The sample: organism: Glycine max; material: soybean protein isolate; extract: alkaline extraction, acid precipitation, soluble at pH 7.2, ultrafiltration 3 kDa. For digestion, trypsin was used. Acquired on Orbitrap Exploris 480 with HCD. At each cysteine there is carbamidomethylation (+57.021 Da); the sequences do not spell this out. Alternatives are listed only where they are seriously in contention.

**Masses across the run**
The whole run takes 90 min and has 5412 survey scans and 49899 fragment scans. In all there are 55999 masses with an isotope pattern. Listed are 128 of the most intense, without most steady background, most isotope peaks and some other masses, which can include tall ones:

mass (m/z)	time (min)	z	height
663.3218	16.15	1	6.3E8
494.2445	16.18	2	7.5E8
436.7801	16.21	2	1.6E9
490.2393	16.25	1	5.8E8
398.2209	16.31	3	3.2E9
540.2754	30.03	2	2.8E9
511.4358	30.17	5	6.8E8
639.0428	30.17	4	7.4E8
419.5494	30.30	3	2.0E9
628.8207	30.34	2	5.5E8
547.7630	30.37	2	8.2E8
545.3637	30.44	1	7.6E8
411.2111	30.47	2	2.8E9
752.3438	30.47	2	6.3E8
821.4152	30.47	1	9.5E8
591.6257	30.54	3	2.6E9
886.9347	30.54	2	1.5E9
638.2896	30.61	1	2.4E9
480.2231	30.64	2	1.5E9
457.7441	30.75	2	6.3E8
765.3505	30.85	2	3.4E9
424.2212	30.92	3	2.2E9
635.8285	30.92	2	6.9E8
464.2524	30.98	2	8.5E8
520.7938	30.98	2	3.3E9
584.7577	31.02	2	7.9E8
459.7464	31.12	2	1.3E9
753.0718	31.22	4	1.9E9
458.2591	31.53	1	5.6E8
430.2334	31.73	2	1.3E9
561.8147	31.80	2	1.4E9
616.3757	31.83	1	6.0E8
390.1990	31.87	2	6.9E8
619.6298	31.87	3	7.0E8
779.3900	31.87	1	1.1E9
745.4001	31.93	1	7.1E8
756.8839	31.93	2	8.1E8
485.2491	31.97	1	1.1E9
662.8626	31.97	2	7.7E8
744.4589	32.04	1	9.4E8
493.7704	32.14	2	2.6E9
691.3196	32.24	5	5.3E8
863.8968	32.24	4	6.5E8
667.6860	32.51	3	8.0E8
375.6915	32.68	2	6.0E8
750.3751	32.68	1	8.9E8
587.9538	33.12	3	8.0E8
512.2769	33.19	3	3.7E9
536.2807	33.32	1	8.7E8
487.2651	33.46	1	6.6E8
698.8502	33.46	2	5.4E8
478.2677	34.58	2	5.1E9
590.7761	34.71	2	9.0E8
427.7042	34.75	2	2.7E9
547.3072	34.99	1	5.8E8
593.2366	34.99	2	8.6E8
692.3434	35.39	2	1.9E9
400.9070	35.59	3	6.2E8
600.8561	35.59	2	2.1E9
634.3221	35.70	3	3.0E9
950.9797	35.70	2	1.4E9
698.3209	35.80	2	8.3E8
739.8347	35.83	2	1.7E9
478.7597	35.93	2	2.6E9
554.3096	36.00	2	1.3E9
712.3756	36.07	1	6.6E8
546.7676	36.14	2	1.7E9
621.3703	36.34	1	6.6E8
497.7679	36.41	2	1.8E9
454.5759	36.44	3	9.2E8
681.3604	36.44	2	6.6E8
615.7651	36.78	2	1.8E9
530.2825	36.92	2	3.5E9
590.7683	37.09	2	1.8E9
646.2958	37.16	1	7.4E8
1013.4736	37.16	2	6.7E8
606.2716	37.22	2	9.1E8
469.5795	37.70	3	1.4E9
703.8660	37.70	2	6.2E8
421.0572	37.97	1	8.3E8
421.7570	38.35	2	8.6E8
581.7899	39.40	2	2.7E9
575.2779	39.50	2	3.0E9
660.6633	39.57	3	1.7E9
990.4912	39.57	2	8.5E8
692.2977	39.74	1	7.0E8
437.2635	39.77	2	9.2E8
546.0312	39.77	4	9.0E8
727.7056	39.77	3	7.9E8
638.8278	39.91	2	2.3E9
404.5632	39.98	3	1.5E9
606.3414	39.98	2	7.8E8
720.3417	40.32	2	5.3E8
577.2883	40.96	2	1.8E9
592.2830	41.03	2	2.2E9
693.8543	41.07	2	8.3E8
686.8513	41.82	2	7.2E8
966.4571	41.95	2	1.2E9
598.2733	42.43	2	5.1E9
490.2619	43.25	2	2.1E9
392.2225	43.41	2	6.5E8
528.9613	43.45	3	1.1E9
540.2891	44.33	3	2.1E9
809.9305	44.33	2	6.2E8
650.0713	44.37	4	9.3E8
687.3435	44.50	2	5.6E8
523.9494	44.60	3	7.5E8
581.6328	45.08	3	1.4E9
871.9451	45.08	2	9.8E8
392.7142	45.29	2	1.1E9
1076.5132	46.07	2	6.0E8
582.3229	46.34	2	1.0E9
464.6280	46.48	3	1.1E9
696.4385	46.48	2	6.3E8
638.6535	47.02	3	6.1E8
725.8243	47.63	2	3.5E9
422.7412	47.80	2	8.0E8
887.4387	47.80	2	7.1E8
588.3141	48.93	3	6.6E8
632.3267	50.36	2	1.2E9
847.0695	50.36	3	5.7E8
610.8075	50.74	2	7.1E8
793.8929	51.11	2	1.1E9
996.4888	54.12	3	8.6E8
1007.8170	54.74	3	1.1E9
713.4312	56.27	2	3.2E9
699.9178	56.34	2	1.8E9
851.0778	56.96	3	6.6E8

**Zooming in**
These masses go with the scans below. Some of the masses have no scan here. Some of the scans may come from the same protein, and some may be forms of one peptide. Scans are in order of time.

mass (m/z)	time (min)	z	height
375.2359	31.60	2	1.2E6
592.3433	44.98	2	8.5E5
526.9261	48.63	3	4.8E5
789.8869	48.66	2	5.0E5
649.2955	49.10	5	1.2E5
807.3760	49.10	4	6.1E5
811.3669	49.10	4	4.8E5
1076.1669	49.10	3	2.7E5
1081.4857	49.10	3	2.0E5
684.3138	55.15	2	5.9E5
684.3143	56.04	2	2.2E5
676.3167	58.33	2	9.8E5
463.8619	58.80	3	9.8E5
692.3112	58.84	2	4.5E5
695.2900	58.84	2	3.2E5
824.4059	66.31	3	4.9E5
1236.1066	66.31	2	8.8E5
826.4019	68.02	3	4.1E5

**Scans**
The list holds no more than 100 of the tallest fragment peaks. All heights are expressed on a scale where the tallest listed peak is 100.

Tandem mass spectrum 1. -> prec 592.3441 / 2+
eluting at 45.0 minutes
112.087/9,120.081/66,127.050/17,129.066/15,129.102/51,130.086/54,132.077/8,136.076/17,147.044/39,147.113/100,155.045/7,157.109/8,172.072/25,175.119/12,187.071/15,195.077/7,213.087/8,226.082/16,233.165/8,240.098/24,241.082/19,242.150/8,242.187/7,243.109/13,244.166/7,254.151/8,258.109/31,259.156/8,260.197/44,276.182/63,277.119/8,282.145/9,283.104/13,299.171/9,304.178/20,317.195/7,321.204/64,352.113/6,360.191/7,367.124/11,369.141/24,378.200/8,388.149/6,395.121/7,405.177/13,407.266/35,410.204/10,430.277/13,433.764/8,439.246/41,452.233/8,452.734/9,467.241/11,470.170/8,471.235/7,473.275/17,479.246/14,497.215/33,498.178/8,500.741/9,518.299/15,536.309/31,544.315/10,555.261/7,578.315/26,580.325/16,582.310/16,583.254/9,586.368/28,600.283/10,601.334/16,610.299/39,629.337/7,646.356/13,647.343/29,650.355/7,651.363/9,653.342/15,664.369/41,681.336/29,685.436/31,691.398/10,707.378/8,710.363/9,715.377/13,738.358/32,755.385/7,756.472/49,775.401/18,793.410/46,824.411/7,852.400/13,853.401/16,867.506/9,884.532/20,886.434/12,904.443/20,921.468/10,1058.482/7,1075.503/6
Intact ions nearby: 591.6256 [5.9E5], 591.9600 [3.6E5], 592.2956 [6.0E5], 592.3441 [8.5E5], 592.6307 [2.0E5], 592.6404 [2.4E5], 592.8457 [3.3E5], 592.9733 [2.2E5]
Peaks accounted for:
175.119: y1
317.195: y3
430.277: y4
586.368: y5
685.436: y6
756.472: y7
884.532: y8
187.071: b2
157.109: y1-H2O
282.145: b3-H2O
410.204: b4-H2O
112.087: immonium R-NH3
Likeliest peptide: EGLQAVK[Formyl]LAAR, 40%
From: Kunitz-type trypsin inhibitor KTI1 (KTI1, P25272), if the peptide is right

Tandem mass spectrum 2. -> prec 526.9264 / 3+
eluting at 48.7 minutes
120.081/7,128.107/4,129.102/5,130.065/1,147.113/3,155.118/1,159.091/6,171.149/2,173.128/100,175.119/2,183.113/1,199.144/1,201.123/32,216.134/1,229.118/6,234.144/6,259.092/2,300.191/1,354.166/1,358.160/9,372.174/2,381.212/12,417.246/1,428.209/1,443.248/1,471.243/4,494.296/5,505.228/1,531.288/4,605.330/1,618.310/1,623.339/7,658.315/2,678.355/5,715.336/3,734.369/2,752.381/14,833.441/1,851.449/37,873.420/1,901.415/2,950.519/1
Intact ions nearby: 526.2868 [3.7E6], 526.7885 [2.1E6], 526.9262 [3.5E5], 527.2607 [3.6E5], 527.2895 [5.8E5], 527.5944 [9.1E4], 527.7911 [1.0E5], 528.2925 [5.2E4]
Peaks accounted for:
175.119: y1
417.246: y3
531.288: y4
678.355: y5
658.315: b6
715.336: b7
901.415: b8
873.420: a8
120.081: immonium F
159.091: immonium W
Likeliest peptide: ARDTVDGWFNIER, 90%
From: Kunitz-type trypsin inhibitor KTI1 (KTI1, P25272) (or a close relative)

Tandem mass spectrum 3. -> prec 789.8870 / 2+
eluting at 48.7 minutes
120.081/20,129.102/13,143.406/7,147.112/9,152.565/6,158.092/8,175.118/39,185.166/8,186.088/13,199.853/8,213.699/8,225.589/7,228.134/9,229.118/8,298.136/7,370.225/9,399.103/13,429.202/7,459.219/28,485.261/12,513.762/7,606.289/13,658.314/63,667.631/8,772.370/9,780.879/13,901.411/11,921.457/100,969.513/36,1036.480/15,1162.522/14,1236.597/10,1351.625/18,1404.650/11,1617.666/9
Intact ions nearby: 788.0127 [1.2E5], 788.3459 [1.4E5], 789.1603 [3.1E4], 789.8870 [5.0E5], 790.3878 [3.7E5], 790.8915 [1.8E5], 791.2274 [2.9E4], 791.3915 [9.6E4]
Same neutral mass as scan 2, at another charge and at about the same time. Shared peaks include scan 2's b6, b8 and y1.
Peaks accounted for:
175.118: y1
921.457: y7
1036.480: y8
1236.597: y10
1351.625: y11
658.314: b6
901.411: b8
1162.522: b10
1404.650: b12
158.092: y1-NH3
780.879: precursor-H2O 2+
228.134: int. NI
120.081: immonium F
Likeliest peptide: ARDTVDGWFNIER, 99%
From: Kunitz-type trypsin inhibitor KTI1 (KTI1, P25272) (or a close relative)

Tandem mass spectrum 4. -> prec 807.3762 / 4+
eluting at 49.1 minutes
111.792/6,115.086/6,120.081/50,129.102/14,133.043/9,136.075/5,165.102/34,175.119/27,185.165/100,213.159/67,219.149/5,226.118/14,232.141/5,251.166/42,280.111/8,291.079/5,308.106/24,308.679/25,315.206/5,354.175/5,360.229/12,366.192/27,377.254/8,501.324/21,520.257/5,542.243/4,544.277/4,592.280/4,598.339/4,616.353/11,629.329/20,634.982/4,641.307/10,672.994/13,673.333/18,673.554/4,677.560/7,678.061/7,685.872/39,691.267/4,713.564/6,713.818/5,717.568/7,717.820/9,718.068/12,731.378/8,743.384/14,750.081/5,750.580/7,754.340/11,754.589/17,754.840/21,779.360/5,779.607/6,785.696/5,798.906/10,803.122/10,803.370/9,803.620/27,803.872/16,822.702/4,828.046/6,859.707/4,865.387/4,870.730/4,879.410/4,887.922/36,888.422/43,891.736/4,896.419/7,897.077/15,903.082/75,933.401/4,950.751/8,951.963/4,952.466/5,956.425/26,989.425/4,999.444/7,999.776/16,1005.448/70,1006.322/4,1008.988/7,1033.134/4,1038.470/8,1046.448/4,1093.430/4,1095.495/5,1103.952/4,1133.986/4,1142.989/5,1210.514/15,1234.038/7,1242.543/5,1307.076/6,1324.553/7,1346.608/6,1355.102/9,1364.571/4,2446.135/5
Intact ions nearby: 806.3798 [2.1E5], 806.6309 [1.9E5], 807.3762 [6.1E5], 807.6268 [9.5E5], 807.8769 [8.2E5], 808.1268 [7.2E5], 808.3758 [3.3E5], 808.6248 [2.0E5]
Peaks accounted for:
175.119: y1
501.324: y4
251.166: y4 2+
616.353: y5
308.679: y5 2+
731.378: y6
366.192: y6 2+
544.277: y9 2+
629.329: y11 2+
685.872: y12 2+
743.384: y13 2+
887.922: y15 2+
592.280: y15 3+
951.963: y16 2+
634.982: y16 3+
1008.988: y17 2+
672.994: y17 3+
828.046: y21 3+
870.730: y22 3+
903.082: y23 3+
956.425: y24 3+
717.568: y24 4+
1005.448: y25 3+
754.340: y25 4+
1038.470: y26 3+
213.159: b2
360.229: b3
520.257: b4
1095.495: b9
1210.514: b10
1324.553: b11
598.339: y5-H2O
798.906: y14-H2O 2+
879.410: y15-NH3 2+
717.820: b12-H2O 2+
185.165: a2
803.122: precursor-NH3 4+
226.118: int. PQ
280.111: int. FC-CO
308.106: int. FC
354.175: int. PQQ
691.267: int. PQQAE[Cation:Na]D
120.081: immonium F
133.043: immonium C(cam)
673.333: y17 3+ isotope
754.589: y25 4+ isotope
754.840: y25 4+ 2nd isotope
803.370: precursor-NH3 4+ isotope
803.620: precursor-NH3 4+ 2nd isotope
803.872: precursor-NH3 4+ 3rd isotope
888.422: y15 2+ isotope
952.466: y16 2+ isotope
Likeliest peptide: LVFCPQQAEDNKCEDIGIQIDDDGIRR with a sodium ion in place of a proton (+21.982 Da); the site is not settled, 90%
From: Kunitz-type trypsin inhibitor KTI1 (KTI1, P25272)

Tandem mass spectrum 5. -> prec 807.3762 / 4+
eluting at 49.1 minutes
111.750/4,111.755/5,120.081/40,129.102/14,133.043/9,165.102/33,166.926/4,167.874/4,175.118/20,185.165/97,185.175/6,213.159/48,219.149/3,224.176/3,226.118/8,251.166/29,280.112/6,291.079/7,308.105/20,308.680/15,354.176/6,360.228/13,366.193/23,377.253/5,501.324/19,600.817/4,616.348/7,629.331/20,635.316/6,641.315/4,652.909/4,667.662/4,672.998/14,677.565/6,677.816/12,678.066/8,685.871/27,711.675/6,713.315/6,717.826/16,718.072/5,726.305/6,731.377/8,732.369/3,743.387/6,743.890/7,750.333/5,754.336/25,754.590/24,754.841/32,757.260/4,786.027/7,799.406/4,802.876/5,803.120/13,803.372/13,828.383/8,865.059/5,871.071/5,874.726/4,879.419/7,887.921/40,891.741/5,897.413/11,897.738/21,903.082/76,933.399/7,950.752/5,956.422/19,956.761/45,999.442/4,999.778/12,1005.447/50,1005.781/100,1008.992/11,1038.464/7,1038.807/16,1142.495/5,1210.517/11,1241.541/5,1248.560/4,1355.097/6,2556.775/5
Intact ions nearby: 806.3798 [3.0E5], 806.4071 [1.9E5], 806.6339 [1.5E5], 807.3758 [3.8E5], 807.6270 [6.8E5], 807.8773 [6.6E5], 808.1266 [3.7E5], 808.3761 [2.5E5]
Same precursor as scan 4 and at about the same time. Recurring here: scan 4's y15 2+, y17 2+, y17 3+, y23 3+, y24 3+, y25 3+, y25 4+ and y26 3+.
Peaks accounted for:
175.118: y1
501.324: y4
251.166: y4 2+
616.348: y5
308.680: y5 2+
731.377: y6
366.193: y6 2+
600.817: y10 2+
629.331: y11 2+
685.871: y12 2+
743.387: y13 2+
887.921: y15 2+
1008.992: y17 2+
672.998: y17 3+
903.082: y23 3+
956.422: y24 3+
1005.447: y25 3+
754.336: y25 4+
1038.464: y26 3+
213.159: b2
360.228: b3
1210.517: b10
1248.560: b21 2+
717.826: b12-H2O 2+
185.165: a2
802.876: precursor-H2O 4+
803.120: precursor-NH3 4+
226.118: int. PQ
280.112: int. FC-CO
308.105: int. FC
354.176: int. PQQ
120.081: immonium F
133.043: immonium C(cam)
743.890: y13 2+ isotope
754.590: y25 4+ isotope
754.841: y25 4+ 2nd isotope
803.372: precursor-NH3 4+ isotope
956.761: y24 3+ isotope
1005.781: y25 3+ isotope
1038.807: y26 3+ isotope
Likeliest peptide: LVFCPQQAEDNKCEDIGIQIDDDGIRR plus a sodium ion in place of a proton (+21.982 Da), site not determined, 90%
From: Kunitz-type trypsin inhibitor KTI1 (KTI1, P25272)

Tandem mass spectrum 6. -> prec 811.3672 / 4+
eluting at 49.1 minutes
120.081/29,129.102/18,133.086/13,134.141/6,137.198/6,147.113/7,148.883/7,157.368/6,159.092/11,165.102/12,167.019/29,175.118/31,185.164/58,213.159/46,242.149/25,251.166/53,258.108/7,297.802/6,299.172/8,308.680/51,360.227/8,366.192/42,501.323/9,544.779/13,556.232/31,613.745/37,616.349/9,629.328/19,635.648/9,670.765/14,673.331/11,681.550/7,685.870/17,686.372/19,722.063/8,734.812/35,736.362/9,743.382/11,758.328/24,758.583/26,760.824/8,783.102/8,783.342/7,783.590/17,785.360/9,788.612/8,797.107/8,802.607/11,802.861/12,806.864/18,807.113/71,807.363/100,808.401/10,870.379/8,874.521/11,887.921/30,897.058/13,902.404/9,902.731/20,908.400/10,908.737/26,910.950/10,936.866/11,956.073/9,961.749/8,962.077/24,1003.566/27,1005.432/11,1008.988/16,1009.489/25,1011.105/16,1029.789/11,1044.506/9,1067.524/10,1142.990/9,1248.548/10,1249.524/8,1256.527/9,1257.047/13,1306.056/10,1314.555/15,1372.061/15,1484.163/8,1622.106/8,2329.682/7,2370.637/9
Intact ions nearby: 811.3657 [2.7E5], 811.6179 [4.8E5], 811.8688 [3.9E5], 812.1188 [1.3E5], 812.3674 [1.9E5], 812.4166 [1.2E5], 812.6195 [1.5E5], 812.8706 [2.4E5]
Against scan 4, this peptide measures about 15.96 Da heavier. The peaks in common include that scan's y5, y5 2+, y6 2+, y11 2+, y12 2+, y13 2+, y15 2+ and y17 2+. Moved by the same mass, divided by the ion's charge: that scan's y23 3+ to 908.400, y24 3+ to 961.749, y25 4+ to 758.328.
Peaks accounted for:
175.118: y1
501.323: y4
251.166: y4 2+
616.349: y5
308.680: y5 2+
366.192: y6 2+
629.328: y11 2+
685.870: y12 2+
743.382: y13 2+
887.921: y15 2+
1008.988: y17 2+
908.400: y23 3+
961.749: y24 3+
758.328: y25 4+
213.159: b2
360.227: b3
734.812: b12 2+
936.866: b15 2+
1256.527: b21 2+
185.164: a2
806.864: precursor-H2O 4+
807.113: precursor-NH3 4+
299.172: int. GIQ
120.081: immonium F
686.372: y12 2+ isotope
758.583: y25 4+ isotope
807.363: precursor-NH3 4+ isotope
908.737: y23 3+ isotope
962.077: y24 3+ isotope
1009.489: y17 2+ isotope
Likeliest peptide: LVFCPQQAEDNKCEDIGIQIDDDGIRR + a calcium ion in place of two protons (+37.947 Da) (site open), 90%
From: Kunitz-type trypsin inhibitor KTI1 (KTI1, P25272)

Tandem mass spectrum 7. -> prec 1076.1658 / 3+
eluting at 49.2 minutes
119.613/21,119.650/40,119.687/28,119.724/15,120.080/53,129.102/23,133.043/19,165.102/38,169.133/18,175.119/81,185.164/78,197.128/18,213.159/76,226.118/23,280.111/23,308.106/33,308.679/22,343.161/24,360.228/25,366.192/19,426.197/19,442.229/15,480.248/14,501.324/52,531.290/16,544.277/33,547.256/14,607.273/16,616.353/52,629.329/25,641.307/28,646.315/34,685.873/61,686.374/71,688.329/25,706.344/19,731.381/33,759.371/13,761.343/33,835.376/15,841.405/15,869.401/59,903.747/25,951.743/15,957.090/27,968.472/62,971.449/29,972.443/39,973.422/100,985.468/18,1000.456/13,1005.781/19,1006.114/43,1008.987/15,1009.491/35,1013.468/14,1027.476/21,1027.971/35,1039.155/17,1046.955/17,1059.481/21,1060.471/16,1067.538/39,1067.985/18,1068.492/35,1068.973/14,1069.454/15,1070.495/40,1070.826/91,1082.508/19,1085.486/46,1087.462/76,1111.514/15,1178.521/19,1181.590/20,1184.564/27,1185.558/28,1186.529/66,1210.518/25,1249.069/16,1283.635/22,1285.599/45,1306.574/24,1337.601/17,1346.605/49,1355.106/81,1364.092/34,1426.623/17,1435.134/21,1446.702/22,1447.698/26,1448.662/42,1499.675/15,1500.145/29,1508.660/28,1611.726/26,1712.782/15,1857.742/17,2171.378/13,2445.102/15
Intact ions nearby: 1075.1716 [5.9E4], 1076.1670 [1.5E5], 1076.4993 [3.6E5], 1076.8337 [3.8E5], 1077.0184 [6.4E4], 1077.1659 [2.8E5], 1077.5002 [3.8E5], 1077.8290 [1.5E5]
Peaks accounted for:
175.119: y1
501.324: y4
616.353: y5
308.679: y5 2+
731.381: y6
366.192: y6 2+
480.248: y8 2+
544.277: y9 2+
629.329: y11 2+
685.873: y12 2+
1008.987: y17 2+
213.159: b2
360.228: b3
1210.518: b10
185.164: a2
120.080: immonium F
133.043: immonium C(cam)
686.374: y12 2+ isotope
1009.491: y17 2+ isotope
Likeliest peptide: LVFCPQQAEDNKCEDIGIQIDDDGIRR + a sodium ion in place of a proton (+21.982 Da) (site open), 40%
From: Kunitz-type trypsin inhibitor KTI1 (KTI1, P25272), if the peptide is right

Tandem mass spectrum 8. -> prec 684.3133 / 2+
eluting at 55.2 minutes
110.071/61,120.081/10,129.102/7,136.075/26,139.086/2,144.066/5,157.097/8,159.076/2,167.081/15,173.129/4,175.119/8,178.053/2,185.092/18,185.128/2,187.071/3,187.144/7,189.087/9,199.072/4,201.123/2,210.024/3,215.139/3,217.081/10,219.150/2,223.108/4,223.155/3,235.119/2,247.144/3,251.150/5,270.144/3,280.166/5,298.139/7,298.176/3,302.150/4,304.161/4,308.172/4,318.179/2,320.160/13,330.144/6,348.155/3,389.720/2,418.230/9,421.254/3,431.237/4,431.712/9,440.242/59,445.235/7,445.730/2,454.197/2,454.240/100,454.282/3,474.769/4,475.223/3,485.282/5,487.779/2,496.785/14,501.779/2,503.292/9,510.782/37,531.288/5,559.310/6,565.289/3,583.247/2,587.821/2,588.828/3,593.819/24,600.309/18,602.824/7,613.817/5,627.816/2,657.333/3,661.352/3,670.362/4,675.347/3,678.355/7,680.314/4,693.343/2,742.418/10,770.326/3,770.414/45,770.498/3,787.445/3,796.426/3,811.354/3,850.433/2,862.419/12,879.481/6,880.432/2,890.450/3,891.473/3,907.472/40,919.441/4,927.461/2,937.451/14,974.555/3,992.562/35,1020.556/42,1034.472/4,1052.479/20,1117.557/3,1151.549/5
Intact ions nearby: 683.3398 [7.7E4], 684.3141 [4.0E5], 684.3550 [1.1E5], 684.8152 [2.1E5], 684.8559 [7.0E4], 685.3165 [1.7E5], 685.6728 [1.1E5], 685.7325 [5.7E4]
Peaks accounted for:
175.119: y1
304.161: y2
531.288: y4
678.355: y5
880.432: y6
937.451: y7
1052.479: y8
1151.549: y9
217.081: b2
862.419: y6-H2O
431.712: y6-H2O 2+
919.441: y7-H2O
1034.472: y8-H2O
199.072: b2-H2O
298.139: b3-H2O
189.087: a2
120.081: immonium F
Likeliest peptide: DTVDGW[Oxidation]FNIER, 40%
From: Kunitz-type trypsin inhibitor KTI1 (KTI1, P25272) (or a close relative), if the peptide is right

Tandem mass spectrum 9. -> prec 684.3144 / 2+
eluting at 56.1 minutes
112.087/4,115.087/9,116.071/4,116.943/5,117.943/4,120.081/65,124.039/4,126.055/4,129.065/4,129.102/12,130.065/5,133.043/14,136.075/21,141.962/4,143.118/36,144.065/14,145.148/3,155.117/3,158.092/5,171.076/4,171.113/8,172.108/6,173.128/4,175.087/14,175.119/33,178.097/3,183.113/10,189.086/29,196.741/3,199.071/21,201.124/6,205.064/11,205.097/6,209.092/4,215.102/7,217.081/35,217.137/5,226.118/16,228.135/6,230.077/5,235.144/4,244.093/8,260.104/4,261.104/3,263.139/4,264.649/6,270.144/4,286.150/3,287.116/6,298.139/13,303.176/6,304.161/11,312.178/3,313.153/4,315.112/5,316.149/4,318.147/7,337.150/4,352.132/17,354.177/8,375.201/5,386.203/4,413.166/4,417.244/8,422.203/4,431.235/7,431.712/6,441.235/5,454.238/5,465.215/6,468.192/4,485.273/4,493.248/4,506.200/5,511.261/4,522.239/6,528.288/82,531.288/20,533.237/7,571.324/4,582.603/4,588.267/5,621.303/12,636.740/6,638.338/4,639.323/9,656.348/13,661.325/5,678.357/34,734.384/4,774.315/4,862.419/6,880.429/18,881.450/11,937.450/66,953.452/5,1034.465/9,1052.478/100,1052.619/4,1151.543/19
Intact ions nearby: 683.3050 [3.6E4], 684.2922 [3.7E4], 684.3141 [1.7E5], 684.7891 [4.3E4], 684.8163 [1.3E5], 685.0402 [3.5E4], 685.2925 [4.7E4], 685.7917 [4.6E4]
Against scan 2, the neutral mass is about 211.14 Da lighter. The peaks in common include that scan's y1, y3, y4 and y5.
Peaks accounted for:
175.119: y1
304.161: y2
417.244: y3
531.288: y4
678.357: y5
880.429: y6
937.450: y7
1052.478: y8
1151.543: y9
217.081: b2
316.149: b3
158.092: y1-NH3
286.150: y2-H2O
661.325: y5-NH3
862.419: y6-H2O
431.712: y6-H2O 2+
1034.465: y8-H2O
199.071: b2-H2O
298.139: b3-H2O
413.166: b4-H2O
189.086: a2
173.128: int. TV-CO
183.113: int. TV-H2O
201.124: int. TV
215.102: int. VD
228.135: int. NI
260.104: int. GW[Oxidation]
375.201: int. FNI
112.087: immonium R-NH3
120.081: immonium F
Likeliest peptide: DTVDGW[Oxidation]FNIER, 90%
From: Kunitz-type trypsin inhibitor KTI1 (KTI1, P25272) (or a close relative)

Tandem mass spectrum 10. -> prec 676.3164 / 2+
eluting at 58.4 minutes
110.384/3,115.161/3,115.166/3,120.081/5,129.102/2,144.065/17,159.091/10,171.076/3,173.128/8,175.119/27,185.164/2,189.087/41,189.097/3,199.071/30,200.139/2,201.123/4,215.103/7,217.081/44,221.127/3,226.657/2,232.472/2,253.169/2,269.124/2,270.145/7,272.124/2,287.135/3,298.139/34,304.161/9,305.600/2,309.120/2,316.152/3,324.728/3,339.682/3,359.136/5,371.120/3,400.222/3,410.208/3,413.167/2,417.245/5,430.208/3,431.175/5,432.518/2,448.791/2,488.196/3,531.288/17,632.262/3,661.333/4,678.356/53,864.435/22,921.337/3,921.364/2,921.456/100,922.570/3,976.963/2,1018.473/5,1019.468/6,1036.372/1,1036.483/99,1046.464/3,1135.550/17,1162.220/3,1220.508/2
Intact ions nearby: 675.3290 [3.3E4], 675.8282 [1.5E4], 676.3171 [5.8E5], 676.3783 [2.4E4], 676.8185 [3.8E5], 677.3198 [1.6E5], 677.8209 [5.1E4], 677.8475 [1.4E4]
Relative to scan 9, the neutral mass is about 16.00 Da lighter. Recurring here: that scan's b2, b3, y1, y2, y3, y4 and y5. Moved by the same mass: scan 9's y6 to 864.435, y7 to 921.456, y8 to 1036.483, y9 to 1135.550.
Peaks accounted for:
175.119: y1
304.161: y2
417.245: y3
531.288: y4
678.356: y5
339.682: y5 2+
864.435: y6
921.456: y7
1036.483: y8
1135.550: y9
217.081: b2
316.152: b3
431.175: b4
488.196: b5
287.135: y2-NH3
400.222: y3-NH3
661.333: y5-NH3
1018.473: y8-H2O
199.071: b2-H2O
298.139: b3-H2O
413.167: b4-H2O
189.087: a2
173.128: int. TV-CO
201.123: int. TV
215.103: int. VD
272.124: int. VDG
359.136: int. DGW
120.081: immonium F
159.091: immonium W
1019.468: y8-H2O isotope
Likeliest peptide: DTVDGWFNIER, 99%
From: Kunitz-type trypsin inhibitor KTI1 (KTI1, P25272) (or a close relative)

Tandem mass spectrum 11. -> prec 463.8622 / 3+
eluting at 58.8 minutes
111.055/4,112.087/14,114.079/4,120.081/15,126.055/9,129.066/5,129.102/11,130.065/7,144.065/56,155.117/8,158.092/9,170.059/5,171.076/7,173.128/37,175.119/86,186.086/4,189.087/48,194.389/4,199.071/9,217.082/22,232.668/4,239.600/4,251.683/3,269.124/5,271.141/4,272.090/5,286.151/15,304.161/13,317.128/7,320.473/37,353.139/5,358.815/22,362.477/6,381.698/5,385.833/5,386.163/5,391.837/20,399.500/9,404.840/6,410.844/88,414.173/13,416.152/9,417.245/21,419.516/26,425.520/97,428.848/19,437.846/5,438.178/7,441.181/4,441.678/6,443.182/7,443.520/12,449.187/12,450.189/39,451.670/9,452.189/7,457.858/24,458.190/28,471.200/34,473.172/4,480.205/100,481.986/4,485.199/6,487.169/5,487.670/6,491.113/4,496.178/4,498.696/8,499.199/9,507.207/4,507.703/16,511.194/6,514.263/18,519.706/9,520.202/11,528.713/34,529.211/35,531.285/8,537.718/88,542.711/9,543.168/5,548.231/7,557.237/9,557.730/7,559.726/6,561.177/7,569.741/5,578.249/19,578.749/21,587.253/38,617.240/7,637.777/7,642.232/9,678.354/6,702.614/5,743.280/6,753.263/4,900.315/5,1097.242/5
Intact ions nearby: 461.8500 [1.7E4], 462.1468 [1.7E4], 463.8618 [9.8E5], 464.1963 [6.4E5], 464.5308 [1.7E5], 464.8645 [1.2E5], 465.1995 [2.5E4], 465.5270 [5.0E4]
Relative to scan 10, this peptide measures about 37.95 Da heavier. Recurring here: scan 10's b2, y1, y2, y3, y4 and y5.
Peaks accounted for:
175.119: y1
304.161: y2
417.245: y3
531.285: y4
678.354: y5
537.718: y8 2+
358.815: y8 3+
587.253: y9 2+
391.837: y9 3+
637.777: y10 2+
425.520: y10 3+
217.082: b2
158.092: y1-NH3
286.151: y2-H2O
514.263: y4-NH3
528.713: y8-H2O 2+
578.249: y9-H2O 2+
199.071: b2-H2O
189.087: a2
457.858: precursor-H2O 3+
458.190: precursor-NH3 3+
112.087: immonium R-NH3
120.081: immonium F
529.211: y8-H2O 2+ isotope
578.749: y9-H2O 2+ isotope
Likeliest peptide: DTVDGWFNIER + a calcium ion in place of two protons (+37.947 Da) (site open), 90%
From: Kunitz-type trypsin inhibitor KTI1 (KTI1, P25272) (or a close relative)

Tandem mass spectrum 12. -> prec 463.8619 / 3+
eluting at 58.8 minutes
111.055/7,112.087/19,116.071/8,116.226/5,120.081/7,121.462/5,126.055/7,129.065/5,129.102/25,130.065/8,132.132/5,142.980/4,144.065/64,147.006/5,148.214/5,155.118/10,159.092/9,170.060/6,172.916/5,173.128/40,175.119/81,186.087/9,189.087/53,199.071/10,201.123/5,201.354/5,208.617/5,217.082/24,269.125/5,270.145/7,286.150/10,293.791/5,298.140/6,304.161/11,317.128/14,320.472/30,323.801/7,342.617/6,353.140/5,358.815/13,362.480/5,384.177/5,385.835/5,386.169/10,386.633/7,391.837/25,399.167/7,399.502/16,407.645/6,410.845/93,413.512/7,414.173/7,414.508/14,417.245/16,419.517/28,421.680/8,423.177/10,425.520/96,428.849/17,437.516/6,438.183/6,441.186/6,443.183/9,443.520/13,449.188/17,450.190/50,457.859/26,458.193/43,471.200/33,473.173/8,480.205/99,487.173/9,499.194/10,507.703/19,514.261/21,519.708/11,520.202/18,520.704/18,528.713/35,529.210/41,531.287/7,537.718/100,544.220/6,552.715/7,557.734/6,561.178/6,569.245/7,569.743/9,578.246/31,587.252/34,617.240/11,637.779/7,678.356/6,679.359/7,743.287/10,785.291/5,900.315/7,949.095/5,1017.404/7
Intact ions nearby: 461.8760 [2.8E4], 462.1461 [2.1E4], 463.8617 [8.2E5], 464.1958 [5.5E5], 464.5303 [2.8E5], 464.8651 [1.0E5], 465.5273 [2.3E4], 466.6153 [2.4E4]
Same precursor as scan 11 and at about the same time. Recurring here: that scan's y4, y5, y8 2+, y8 3+, y9 2+, y9 3+, y10 2+ and y10 3+.
Peaks accounted for:
175.119: y1
304.161: y2
417.245: y3
531.287: y4
678.356: y5
537.718: y8 2+
358.815: y8 3+
587.252: y9 2+
391.837: y9 3+
637.779: y10 2+
425.520: y10 3+
217.082: b2
286.150: y2-H2O
514.261: y4-NH3
528.713: y8-H2O 2+
529.210: y8-NH3 2+
578.246: y9-H2O 2+
199.071: b2-H2O
298.140: b3-H2O
189.087: a2
457.859: precursor-H2O 3+
112.087: immonium R-NH3
120.081: immonium F
159.092: immonium W
458.193: precursor-H2O 3+ isotope
Likeliest peptide: DTVDGWFNIER + a calcium ion in place of two protons (+37.947 Da) (site open), 90%
From: Kunitz-type trypsin inhibitor KTI1 (KTI1, P25272) (or a close relative)

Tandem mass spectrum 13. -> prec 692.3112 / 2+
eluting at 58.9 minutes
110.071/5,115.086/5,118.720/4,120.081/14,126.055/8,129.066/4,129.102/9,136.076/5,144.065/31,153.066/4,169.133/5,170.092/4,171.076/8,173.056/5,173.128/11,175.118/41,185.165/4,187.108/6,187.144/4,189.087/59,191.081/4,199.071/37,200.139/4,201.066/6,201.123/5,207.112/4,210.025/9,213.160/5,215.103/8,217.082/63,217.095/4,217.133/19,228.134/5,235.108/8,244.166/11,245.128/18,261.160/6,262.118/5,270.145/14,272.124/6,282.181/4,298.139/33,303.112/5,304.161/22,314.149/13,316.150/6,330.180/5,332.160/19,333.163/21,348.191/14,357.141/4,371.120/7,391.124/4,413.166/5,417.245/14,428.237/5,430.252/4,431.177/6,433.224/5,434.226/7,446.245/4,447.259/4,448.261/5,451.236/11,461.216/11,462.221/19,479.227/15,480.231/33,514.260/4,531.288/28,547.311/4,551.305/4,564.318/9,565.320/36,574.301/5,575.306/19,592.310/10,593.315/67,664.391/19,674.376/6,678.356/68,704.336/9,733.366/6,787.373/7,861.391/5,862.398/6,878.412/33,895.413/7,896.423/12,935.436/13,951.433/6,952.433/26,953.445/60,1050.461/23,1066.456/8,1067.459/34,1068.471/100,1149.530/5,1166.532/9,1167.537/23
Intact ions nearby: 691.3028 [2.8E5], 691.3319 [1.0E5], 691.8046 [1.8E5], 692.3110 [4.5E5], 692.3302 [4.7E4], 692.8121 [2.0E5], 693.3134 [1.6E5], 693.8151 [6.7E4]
Against scan 10, the neutral mass is about 31.99 Da heavier. Recurring here: scan 10's b2, b3, b4, y1, y2, y3, y4 and y5. Moved by the same mass: scan 10's y6 to 896.423, y7 to 953.445, y8 to 1068.471, y9 to 1167.537.
Peaks accounted for:
175.118: y1
304.161: y2
417.245: y3
531.288: y4
678.356: y5
896.423: y6
953.445: y7
1068.471: y8
1167.537: y9
217.082: b2
316.150: b3
431.177: b4
514.260: y4-NH3
878.412: y6-H2O
935.436: y7-H2O
1050.461: y8-H2O
1149.530: y9-H2O
199.071: b2-H2O
298.139: b3-H2O
413.166: b4-H2O
189.087: a2
173.056: int. DG
173.128: int. TV-CO
187.108: int. VD-CO
200.139: int. NI-CO
201.123: int. TV
215.103: int. VD
228.134: int. NI
262.118: int. FN
272.124: int. VDG
391.124: int. DGW[Dioxidation]
120.081: immonium F
Likeliest peptide: DTVDGW[Dioxidation]FNIER, 90%
From: Kunitz-type trypsin inhibitor KTI1 (KTI1, P25272) (or a close relative)

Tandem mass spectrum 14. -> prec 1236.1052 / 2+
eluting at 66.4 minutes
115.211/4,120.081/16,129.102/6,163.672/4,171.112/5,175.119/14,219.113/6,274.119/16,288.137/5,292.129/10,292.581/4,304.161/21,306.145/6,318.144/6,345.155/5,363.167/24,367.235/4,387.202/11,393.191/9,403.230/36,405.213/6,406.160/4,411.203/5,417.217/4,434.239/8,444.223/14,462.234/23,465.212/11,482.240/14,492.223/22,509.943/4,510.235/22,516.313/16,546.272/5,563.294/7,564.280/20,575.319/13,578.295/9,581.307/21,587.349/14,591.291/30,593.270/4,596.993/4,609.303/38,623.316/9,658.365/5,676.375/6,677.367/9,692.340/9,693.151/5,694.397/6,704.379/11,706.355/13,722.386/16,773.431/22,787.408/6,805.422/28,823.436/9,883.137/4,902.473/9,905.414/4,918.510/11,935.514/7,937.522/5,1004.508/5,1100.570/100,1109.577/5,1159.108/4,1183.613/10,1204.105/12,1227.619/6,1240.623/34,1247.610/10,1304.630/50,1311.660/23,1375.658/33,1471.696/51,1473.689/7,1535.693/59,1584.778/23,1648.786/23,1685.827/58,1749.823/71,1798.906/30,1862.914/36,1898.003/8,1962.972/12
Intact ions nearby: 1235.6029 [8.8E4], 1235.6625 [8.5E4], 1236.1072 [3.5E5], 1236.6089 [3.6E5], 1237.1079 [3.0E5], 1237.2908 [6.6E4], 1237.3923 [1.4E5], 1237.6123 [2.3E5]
Peaks accounted for:
175.119: y1
304.161: y2
403.230: y3
516.313: y4
587.349: y5
773.431: y6
902.473: y7
1100.570: y9
1247.610: y10
1304.630: y11
1375.658: y12
1535.693: y13
1648.786: y14
1749.823: y15
1862.914: y16
292.129: b3
510.235: b5
609.303: b6
722.386: b7
823.436: b8
1183.613: y10-CH4SO
1471.696: y13-CH4SO
1584.778: y14-CH4SO
1685.827: y15-CH4SO
1798.906: y16-CH4SO
274.119: b3-H2O
492.223: b5-H2O
591.291: b6-H2O
704.379: b7-H2O
805.422: b8-H2O
918.510: b9-H2O
482.240: a5
581.307: a6
694.397: a7
1204.105: precursor-CH4SO 2+
171.112: int. AV
219.113: int. FA
288.137: int. SFA-H2O
306.145: int. SFA
363.167: int. GSFA
405.213: int. SFAV
120.081: immonium F
Likeliest peptide: FGSFAVITLCAGM[Oxidation]PTEWAIVER, 90% or FGSAFVITLCAGM[Oxidation]PTEWAIVER, 10%
The peaks leave doubt about the order of one residue pair.
From: Kunitz-type trypsin inhibitor KTI1 (KTI1, P25272)

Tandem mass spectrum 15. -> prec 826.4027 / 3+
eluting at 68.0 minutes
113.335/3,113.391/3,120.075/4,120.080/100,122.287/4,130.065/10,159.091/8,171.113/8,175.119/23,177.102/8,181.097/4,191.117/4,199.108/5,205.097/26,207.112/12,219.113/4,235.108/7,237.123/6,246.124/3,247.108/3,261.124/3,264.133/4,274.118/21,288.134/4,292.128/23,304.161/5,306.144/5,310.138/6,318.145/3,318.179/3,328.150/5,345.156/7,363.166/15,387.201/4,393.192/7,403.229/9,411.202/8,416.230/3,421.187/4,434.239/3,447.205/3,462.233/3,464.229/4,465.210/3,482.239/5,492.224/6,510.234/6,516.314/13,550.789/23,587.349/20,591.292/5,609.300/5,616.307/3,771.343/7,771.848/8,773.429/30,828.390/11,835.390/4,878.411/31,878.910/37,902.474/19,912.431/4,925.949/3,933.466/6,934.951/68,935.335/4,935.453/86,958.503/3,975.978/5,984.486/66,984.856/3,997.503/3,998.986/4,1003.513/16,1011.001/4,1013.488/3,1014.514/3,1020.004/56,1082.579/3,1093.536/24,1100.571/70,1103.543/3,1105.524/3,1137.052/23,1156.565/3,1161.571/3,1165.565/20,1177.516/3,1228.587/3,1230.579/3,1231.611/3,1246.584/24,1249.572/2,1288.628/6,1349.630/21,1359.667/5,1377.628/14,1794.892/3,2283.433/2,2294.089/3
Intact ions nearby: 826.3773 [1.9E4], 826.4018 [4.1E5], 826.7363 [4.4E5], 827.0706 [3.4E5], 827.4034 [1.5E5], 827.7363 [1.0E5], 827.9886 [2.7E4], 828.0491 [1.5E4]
Peaks accounted for: nothing assigned
Likeliest peptide: no reliable match

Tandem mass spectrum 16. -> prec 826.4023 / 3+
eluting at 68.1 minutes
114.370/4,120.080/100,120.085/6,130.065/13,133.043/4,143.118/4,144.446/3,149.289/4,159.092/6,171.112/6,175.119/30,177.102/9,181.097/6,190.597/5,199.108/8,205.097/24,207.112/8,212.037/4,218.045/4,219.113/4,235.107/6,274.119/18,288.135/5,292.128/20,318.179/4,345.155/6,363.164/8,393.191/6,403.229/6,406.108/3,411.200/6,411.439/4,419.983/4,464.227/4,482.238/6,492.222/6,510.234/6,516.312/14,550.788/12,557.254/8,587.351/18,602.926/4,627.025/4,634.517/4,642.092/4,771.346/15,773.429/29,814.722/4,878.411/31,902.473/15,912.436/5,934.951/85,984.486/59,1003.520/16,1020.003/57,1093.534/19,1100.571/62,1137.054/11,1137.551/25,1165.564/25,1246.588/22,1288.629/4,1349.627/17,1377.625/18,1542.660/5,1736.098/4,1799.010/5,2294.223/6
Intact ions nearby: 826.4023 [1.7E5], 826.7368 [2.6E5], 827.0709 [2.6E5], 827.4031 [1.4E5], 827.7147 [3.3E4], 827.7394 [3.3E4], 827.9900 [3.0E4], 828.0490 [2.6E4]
Peaks accounted for: nothing assigned
Likeliest peptide: no peptide assigned

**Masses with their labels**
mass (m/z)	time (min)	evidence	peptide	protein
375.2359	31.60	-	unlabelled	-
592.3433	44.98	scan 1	EGLQAVK[Formyl]LAAR (only a guess)	KTI1, if the peptide is right
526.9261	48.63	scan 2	ARDTVDGWFNIER	KTI1 (or a close relative)
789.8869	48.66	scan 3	ARDTVDGWFNIER	KTI1 (or a close relative)
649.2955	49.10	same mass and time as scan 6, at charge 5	LVFCPQQAEDNKCEDIGIQIDDDGIRR with a calcium ion in place of two protons (+37.947 Da) (unlocalised)	KTI1
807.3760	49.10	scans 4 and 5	LVFCPQQAEDNKCEDIGIQIDDDGIRR with a sodium ion in place of a proton (+21.982 Da) (unlocalised)	KTI1
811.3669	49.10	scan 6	LVFCPQQAEDNKCEDIGIQIDDDGIRR + a calcium ion in place of two protons (+37.947 Da) (site open)	KTI1
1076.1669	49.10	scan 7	LVFCPQQAEDNKCEDIGIQIDDDGIRR with a sodium ion in place of a proton (+21.982 Da) (unlocalised) (only a guess)	KTI1, if the peptide is right
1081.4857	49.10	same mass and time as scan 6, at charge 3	LVFCPQQAEDNKCEDIGIQIDDDGIRR + a calcium ion in place of two protons (+37.947 Da) (site open)	KTI1
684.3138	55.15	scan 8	DTVDGW[Oxidation]FNIER (only a guess)	KTI1 (or a close relative), if the peptide is right
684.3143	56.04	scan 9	DTVDGW[Oxidation]FNIER	KTI1 (or a close relative)
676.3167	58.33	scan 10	DTVDGWFNIER	KTI1 (or a close relative)
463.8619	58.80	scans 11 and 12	DTVDGWFNIER with a calcium ion in place of two protons (+37.947 Da); the site is not settled	KTI1 (or a close relative)
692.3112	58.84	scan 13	DTVDGW[Dioxidation]FNIER	KTI1 (or a close relative)
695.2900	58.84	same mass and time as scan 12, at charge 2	DTVDGWFNIER + a calcium ion in place of two protons (+37.947 Da) (site open)	KTI1 (or a close relative)
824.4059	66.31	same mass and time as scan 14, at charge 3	FGSFAVITLCAGM[Oxidation]PTEWAIVER	KTI1
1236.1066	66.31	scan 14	FGSFAVITLCAGM[Oxidation]PTEWAIVER	KTI1
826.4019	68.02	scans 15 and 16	unlabelled	-

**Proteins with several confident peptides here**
- Scans 2, 3, 4, 5, 6, 9, 10, 11, 12, 13 and 14: 4 peptides of Kunitz-type trypsin inhibitor KTI1 (KTI1, P25272). These scans cover residues 103-124, 134-146 and 156-182 of its 203 residues. 2 of the peptides could also come from a close relative. Scans 1, 7 and 8 may belong here too.